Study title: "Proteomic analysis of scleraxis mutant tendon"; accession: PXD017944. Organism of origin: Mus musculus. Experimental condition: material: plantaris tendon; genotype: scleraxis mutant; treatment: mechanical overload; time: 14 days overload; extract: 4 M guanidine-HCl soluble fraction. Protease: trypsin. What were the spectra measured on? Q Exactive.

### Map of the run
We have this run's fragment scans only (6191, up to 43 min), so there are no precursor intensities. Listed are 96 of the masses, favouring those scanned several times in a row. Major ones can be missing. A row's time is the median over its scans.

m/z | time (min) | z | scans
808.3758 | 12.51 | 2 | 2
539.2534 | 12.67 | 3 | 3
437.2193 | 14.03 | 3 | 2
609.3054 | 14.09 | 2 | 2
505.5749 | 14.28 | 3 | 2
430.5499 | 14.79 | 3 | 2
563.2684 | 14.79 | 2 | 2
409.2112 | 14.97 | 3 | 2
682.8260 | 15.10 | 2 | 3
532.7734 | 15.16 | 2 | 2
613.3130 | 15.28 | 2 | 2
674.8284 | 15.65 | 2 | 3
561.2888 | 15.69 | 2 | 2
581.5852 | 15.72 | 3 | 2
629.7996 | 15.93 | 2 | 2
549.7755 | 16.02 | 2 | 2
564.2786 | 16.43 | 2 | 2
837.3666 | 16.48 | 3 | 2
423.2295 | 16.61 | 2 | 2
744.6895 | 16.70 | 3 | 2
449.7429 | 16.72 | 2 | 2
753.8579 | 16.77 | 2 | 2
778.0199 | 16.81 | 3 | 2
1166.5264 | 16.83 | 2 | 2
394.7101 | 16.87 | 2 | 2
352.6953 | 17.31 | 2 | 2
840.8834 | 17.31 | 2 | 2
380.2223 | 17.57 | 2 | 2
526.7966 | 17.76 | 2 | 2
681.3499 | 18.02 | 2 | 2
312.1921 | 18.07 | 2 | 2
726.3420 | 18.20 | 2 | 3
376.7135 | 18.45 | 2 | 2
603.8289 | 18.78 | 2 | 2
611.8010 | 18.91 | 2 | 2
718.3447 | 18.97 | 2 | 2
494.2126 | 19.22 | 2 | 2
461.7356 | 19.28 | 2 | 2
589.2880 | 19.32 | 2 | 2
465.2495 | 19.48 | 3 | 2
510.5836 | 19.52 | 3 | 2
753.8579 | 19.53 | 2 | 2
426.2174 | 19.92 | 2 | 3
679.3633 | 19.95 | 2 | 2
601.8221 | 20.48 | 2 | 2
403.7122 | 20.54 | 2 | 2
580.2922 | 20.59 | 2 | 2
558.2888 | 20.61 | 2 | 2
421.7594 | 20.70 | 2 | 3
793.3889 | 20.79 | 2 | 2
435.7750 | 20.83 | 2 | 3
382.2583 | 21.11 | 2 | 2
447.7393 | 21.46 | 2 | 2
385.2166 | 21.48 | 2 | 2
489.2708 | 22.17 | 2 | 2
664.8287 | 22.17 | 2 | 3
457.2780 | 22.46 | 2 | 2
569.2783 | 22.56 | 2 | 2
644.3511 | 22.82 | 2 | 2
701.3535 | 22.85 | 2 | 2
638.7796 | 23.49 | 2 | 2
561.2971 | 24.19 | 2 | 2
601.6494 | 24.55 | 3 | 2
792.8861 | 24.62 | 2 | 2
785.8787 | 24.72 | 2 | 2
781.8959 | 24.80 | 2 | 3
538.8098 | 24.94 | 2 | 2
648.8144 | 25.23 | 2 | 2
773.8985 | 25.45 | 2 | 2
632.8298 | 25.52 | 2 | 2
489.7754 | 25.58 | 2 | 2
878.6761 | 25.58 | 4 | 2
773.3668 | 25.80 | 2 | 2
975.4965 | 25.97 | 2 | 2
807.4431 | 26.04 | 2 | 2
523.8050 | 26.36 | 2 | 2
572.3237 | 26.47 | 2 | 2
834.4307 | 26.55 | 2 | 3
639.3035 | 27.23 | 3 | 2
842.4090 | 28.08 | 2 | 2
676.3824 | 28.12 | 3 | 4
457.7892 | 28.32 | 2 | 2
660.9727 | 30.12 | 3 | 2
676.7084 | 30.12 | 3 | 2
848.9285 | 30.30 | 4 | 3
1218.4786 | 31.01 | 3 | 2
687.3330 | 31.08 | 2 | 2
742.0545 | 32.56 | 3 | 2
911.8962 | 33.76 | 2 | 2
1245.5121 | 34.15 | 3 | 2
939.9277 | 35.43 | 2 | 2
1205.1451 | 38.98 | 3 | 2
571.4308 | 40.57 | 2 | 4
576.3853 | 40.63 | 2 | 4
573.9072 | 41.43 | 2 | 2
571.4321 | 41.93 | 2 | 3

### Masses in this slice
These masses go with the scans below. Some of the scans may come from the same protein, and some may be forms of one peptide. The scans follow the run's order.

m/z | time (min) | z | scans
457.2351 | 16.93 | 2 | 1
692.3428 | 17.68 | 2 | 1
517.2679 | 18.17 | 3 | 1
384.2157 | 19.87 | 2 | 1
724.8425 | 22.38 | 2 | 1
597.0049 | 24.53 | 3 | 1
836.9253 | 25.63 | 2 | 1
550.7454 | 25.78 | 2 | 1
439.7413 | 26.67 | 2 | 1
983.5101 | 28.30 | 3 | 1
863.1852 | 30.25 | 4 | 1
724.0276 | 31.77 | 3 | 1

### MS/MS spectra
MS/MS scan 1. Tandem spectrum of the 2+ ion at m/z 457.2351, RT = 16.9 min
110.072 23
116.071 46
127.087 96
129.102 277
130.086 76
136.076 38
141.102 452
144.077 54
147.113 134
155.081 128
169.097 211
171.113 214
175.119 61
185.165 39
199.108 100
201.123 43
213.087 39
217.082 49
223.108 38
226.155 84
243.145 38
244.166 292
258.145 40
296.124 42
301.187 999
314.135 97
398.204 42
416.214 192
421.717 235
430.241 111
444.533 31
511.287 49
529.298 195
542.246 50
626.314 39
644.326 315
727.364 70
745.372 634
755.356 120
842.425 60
First choice: APTDIDGPK - very high
From: Tenascin-N (Tnn, Q80Z71)
Assignments: int(GP-CO) 127.087; y1-H2O 129.102; y1-NH3 130.086; a2 141.102; y1 147.113; int(GP) 155.081; b2 169.097; int(PT-CO) 171.113; int(PT) 199.108; int(TD) 217.082; y2-H2O 226.155; y2 244.166; int(PTD-H2O) 296.124; y3 301.187; int(PTD) 314.135; y4-H2O 398.204; y4 416.214; y8^2+ 421.717; y5-H2O 511.287; y5 529.298; int(PTDID) 542.246; y6-H2O 626.314; y6 644.326; y7-H2O 727.364; y7 745.372; y8 842.425

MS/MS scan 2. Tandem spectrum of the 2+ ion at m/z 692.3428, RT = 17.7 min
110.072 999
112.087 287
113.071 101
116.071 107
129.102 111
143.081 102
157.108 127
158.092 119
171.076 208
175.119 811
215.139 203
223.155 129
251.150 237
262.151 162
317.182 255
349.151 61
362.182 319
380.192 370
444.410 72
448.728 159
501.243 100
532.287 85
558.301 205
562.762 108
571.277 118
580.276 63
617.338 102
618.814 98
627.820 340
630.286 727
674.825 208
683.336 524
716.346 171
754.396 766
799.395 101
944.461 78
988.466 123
First choice: ELHLDHNQISR with a sodium ion in place of a proton (+21.982 Da); the site is not settled - high
From: Fibromodulin (Fmod, P50608)
Assignments: immonium H 110.072; immonium R-NH3 112.087; y1-H2O 157.108; y1-NH3 158.092; y1 175.119; a2 215.139; int(LH-CO) 223.155; int(LH) 251.150; y2 262.151; b3-H2O 362.182; b3 380.192; int(LHLD(na)) 501.243; y9-NH3^2+ 562.762; y9^2+ 571.277; y5 617.338; y10-H2O^2+ 618.814; y10^2+ 627.820; b5 630.286; precursor-H2O^2+ 683.336; y6 754.396

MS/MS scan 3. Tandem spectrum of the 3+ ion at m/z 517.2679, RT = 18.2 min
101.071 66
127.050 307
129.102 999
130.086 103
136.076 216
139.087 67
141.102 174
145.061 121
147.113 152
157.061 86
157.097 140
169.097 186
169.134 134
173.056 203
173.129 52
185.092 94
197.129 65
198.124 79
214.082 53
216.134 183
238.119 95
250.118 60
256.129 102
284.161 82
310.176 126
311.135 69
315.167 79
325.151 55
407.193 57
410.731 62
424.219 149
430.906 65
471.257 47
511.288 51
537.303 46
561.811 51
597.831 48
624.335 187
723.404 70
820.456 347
First choice: GDSPASSKPVSINYK - very high
From: Fibronectin (Fn1, P11276)
Assignments: y1-H2O 129.102; y1-NH3 130.086; immonium Y 136.076; a2 145.061; y1 147.113; b2 173.056; int(SPA-H2O) 238.119; int(SPA) 256.129; int(PVS) 284.161; y2 310.176; int(SIN) 315.167; y3-NH3 407.193; y7^2+ 410.731; y3 424.219; y12^3+ 430.906; int(PASSK) 471.257; int(PVSIN) 511.288; y4 537.303; y10^2+ 561.811; y5 624.335; y6 723.404; y7 820.456

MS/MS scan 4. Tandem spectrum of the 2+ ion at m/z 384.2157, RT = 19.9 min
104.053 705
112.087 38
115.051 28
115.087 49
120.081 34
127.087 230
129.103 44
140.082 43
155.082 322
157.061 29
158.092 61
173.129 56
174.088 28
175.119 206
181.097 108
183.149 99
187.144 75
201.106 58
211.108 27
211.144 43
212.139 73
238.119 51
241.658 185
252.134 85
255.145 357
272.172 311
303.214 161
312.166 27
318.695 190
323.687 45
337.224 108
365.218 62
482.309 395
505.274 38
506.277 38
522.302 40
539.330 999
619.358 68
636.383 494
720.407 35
First choice: MPGPLPR - very high
From: Fibromodulin (Fmod, P50608)
Assignments: immonium M 104.053; immonium R-NH3 112.087; int(PG-CO) 127.087; int(PG) 155.082; y1-NH3 158.092; y1 175.119; int(PL-CO) 183.149; a2 201.106; int(PL) 211.144; y4^2+ 241.658; int(PGP) 252.134; y2-NH3 255.145; y2 272.172; y6^2+ 318.695; int(PGPL) 365.218; y4 482.309; y5-NH3 522.302; y5 539.330; y6-NH3 619.358; y6 636.383

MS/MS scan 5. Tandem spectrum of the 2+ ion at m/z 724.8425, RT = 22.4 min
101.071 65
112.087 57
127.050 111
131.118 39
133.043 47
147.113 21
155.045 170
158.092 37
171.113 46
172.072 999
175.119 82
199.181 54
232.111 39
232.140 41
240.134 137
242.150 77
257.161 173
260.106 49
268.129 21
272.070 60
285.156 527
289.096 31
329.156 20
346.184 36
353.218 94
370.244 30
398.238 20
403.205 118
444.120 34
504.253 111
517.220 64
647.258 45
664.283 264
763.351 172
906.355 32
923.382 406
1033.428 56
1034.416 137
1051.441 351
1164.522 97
First choice: GNLLQC(cam)VC(cam)TGNGR - very high
From: Fibronectin (Fn1, P11276)
Assignments: immonium Q 101.071; immonium R-NH3 112.087; immonium C(cam) 133.043; b2-NH3 155.045; y1-NH3 158.092; b2 172.072; y1 175.119; int(C(cam)V-CO) 232.111; y2 232.140; int(LQ) 242.150; a3 257.161; int(C(cam)V) 260.106; b3-NH3 268.129; b3 285.156; int(QC(cam)) 289.096; y3-NH3 329.156; y3 346.184; a4 370.244; b4 398.238; y4 403.205; y5 504.253; y9-H2O^2+ 517.220; y6-NH3 647.258; y6 664.283; y7 763.351; y8-NH3 906.355; y8 923.382; y9-H2O 1033.428; y9-NH3 1034.416; y9 1051.441; y10 1164.522

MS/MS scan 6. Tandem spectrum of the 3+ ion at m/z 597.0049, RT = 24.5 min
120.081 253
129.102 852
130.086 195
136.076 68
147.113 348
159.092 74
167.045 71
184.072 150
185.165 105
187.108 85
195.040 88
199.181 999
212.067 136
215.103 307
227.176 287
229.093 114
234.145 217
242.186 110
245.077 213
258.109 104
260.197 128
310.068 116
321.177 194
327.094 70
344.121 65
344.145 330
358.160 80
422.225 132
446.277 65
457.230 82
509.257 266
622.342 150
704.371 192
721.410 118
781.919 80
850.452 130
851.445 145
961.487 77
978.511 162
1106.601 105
First choice: IIVDELKQEVISTSSK - very high
From: Small ribosomal subunit protein RACK1 (Rack1, P68040)
Assignments: y1-H2O 129.102; y1-NH3 130.086; y1 147.113; int(VD-CO) 187.108; a2 199.181; int(VD) 215.103; b2 227.176; y2 234.145; int(LK) 242.186; int(DE) 245.077; int(QE) 258.109; y3 321.177; int(VDE) 344.145; int(DEL) 358.160; y4 422.225; int(IVDE) 457.230; y5 509.257; y6 622.342; y7 721.410; y14^2+ 781.919; y8 850.452; y9-NH3 961.487; y9 978.511; y10 1106.601
Likely co-fragmented peptide: NNDFGNSWLK/2 at m/z 597.78, with b2 229.093; y2 260.197; b3 344.121; y3 446.277; y6 704.371; y7 851.445

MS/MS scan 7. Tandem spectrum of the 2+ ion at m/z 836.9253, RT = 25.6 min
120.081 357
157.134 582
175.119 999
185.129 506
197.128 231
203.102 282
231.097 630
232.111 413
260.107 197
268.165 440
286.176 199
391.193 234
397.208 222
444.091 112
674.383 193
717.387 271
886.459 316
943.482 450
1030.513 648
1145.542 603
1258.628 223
First choice: ALTEIDSPENLVTDR - very high
From: Tenascin-N (Tnn, Q80Z71)
Assignments: a2 157.134; y1 175.119; b2 185.129; int(TE-CO) 203.102; int(TE) 231.097; b3-H2O 268.165; b3 286.176; y3 391.193; b4-H2O 397.208; y6 717.387; y8 943.482; y9 1030.513; y10 1145.542; y11 1258.628

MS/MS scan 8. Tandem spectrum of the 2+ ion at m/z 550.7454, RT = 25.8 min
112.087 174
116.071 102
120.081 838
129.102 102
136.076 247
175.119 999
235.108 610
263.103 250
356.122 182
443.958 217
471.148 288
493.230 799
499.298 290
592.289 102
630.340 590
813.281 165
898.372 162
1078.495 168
First choice: DFADMPNLR and a sodium ion in place of a proton (+21.982 Da), position not fixed by the fragments - high
From: Mimecan (Ogn, Q62000)
Assignments: immonium R-NH3 112.087; immonium F 120.081; y1 175.119; a2 235.108; b2 263.103; int(FAD(na)) 356.122; b4 471.148; y8^2+ 493.230; y4 499.298; y5 630.340; b7 813.281

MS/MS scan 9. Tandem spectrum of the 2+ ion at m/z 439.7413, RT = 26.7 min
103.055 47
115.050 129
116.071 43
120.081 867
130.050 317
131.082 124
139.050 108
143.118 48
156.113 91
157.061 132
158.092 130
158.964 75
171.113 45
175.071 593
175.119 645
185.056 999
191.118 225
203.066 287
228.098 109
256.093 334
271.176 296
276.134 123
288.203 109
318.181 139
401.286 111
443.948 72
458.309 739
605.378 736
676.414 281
First choice: DSAFGLLR - very high
From: Serotransferrin (Tf, Q921I1)
Assignments: immonium F 120.081; int(GL-CO) 143.118; y1-NH3 158.092; int(GL) 171.113; a2 175.071; y1 175.119; b2-H2O 185.056; b2 203.066; b3-H2O 256.093; y2-NH3 271.176; int(AFG) 276.134; y2 288.203; int(FGL) 318.181; y3 401.286; y4 458.309; y5 605.378; y6 676.414

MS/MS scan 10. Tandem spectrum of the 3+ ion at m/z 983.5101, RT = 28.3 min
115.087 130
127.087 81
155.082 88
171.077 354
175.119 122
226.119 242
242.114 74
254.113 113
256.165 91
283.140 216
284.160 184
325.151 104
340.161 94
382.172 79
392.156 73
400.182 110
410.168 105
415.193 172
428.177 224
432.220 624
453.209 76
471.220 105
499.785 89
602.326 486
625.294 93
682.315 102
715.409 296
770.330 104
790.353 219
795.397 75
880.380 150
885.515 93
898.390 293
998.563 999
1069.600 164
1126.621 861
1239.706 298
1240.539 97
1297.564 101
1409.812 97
First choice: not identified

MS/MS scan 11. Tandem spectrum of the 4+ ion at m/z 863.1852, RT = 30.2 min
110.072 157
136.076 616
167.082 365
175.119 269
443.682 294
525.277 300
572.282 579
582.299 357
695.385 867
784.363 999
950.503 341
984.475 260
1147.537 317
First choice: (cam)-RVPDGLPSALEQLYLEHNNVYTVPDSYFR - low
From: Fibromodulin (Fmod, P50608), if the peptide is right
Assignments: immonium H 110.072; immonium Y 136.076; y1 175.119; b4 525.277; y4 572.282; b5 582.299; b6 695.385; y6 784.363; b9 950.503; y8 984.475; y9 1147.537

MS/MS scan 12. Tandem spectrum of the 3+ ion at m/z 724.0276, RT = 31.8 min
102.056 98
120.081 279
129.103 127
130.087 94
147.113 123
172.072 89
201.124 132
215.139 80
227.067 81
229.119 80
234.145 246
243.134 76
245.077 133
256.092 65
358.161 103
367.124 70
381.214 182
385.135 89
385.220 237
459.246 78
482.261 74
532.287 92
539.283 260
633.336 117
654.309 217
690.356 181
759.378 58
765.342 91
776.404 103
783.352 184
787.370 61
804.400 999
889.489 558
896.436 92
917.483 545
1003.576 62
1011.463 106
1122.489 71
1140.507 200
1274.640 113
First choice: RLDFTGNLIEDIEDGTFSK - very high
From: Mimecan (Ogn, Q62000)
Assignments: immonium E 102.056; immonium F 120.081; y1-H2O 129.103; y1-NH3 130.087; y1 147.113; int(GN) 172.072; int(LD-CO) 201.124; int(IE-CO) 215.139; int(ED-H2O) 227.067; int(LD) 229.119; y2 234.145; int(IE) 243.134; int(ED) 245.077; int(IED) 358.161; y3 381.214; b3 385.220; b8^2+ 459.246; y4 482.261; b4 532.287; y5 539.283; b5 633.336; y6 654.309; b6 690.356; y7-H2O 765.342; a7 776.404; y7 783.352; b7-NH3 787.370; b7 804.400; a8 889.489; y8 896.436; b8 917.483; y9 1011.463; y10-H2O 1122.489; y10 1140.507; b11 1274.640

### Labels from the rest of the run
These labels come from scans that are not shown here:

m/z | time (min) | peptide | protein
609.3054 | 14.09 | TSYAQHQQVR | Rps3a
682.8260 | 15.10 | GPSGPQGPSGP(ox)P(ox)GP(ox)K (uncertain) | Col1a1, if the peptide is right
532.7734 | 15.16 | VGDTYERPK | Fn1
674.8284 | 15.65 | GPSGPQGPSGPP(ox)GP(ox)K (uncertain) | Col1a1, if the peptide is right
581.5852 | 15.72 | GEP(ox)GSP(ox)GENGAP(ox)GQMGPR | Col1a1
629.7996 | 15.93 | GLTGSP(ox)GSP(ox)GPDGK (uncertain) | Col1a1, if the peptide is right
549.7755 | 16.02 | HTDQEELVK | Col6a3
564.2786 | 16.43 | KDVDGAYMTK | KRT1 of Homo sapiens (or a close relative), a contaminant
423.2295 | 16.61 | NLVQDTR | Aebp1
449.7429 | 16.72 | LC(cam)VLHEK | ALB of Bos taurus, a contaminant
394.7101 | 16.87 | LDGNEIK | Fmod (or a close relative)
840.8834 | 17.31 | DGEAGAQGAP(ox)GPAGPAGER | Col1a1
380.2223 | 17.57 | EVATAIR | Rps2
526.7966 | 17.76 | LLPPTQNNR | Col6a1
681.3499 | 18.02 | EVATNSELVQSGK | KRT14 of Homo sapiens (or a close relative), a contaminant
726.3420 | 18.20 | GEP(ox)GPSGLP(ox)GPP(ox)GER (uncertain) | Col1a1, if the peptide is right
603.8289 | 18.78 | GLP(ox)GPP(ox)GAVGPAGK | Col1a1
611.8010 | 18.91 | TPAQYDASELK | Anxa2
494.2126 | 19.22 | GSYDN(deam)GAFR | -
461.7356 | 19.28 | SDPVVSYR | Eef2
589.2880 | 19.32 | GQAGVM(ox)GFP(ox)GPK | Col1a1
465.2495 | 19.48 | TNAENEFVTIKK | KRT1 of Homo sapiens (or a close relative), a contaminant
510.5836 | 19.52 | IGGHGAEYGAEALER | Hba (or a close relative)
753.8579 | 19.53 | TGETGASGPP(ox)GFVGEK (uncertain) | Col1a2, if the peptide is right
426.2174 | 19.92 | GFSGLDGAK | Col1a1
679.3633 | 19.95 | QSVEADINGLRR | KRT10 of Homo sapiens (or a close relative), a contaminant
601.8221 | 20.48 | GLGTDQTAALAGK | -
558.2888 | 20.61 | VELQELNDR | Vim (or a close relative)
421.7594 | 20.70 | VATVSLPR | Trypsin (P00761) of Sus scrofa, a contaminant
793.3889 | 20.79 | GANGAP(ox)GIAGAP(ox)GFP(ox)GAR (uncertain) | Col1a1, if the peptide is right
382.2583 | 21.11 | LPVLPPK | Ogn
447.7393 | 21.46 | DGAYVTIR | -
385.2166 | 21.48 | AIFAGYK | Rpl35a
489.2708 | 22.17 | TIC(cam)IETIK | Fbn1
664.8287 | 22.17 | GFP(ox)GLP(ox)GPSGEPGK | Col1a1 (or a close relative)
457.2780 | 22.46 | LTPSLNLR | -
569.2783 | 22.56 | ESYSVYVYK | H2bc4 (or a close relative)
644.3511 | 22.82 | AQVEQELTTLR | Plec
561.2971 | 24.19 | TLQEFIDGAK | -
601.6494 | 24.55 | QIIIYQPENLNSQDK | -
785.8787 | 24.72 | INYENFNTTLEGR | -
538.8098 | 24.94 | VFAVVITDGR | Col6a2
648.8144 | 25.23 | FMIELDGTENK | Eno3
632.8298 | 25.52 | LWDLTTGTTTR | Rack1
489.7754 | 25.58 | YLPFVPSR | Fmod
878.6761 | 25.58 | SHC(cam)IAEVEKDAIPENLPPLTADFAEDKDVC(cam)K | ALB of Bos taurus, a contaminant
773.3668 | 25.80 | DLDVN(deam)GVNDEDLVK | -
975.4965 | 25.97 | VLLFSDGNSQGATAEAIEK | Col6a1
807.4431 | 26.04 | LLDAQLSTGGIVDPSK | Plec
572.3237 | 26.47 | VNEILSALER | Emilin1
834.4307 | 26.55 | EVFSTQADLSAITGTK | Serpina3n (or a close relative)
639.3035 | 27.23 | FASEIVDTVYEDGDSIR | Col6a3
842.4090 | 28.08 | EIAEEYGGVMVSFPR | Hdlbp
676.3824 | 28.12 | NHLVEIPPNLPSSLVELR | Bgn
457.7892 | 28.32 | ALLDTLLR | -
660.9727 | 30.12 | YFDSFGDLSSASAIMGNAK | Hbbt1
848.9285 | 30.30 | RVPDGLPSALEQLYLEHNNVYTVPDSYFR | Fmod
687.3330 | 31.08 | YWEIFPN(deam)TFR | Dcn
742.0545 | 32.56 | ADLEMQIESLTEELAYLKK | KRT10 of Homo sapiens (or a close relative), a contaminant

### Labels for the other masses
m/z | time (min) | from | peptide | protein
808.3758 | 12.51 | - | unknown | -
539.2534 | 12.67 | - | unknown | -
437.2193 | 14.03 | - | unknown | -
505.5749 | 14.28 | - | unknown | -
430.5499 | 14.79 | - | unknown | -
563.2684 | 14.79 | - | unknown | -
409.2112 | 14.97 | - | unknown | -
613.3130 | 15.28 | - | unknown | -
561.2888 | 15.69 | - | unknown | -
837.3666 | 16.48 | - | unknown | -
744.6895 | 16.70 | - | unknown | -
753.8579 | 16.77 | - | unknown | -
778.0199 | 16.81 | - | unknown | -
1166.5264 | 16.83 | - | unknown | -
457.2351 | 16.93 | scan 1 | APTDIDGPK | Tnn
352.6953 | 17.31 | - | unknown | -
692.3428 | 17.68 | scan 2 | ELHLDHNQISR with a sodium ion in place of a proton (+21.982 Da); the site is not settled | Fmod
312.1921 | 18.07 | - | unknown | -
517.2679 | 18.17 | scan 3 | GDSPASSKPVSINYK | Fn1
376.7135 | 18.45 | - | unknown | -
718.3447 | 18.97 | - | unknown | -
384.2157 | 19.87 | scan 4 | MPGPLPR | Fmod
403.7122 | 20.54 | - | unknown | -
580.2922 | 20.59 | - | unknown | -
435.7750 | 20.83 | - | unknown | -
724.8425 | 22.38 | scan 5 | GNLLQC(cam)VC(cam)TGNGR | Fn1
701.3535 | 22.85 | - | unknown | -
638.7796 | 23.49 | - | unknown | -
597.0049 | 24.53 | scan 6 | IIVDELKQEVISTSSK | Rack1
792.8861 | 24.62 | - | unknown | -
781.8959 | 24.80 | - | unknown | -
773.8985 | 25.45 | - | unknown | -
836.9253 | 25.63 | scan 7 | ALTEIDSPENLVTDR | Tnn
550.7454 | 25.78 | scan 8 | DFADMPNLR and a sodium ion in place of a proton (+21.982 Da), position not fixed by the fragments | Ogn
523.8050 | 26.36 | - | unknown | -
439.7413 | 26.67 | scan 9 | DSAFGLLR | Tf
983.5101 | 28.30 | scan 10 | unknown | -
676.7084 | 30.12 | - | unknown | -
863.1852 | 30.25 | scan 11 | (cam)-RVPDGLPSALEQLYLEHNNVYTVPDSYFR (only a guess) | Fmod, if the peptide is right
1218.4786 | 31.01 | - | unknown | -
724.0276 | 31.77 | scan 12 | RLDFTGNLIEDIEDGTFSK | Ogn
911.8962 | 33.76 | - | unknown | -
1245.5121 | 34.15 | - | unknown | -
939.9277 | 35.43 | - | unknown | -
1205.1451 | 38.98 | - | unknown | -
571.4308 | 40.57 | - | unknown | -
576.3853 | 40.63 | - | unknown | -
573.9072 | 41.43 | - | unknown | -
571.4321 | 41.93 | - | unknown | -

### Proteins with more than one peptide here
- Scans 1 and 7: 2 peptides of Tenascin-N (Tnn, Q80Z71). These scans cover residues 527-541 and 703-711 of its 1560 residues.
- Scans 2 and 4: 2 peptides of Fibromodulin (Fmod, P50608). These scans cover residues 170-176 and 180-190 of its 376 residues. Scan 11 may belong here too.
- Scans 3 and 5: 2 peptides of Fibronectin (Fn1, P11276). These scans cover residues 254-266 and 1615-1629 of its 2477 residues.
- Scans 8 and 12: 2 peptides of Mimecan (Ogn, Q62000). These scans cover residues 138-165 of its 298 residues.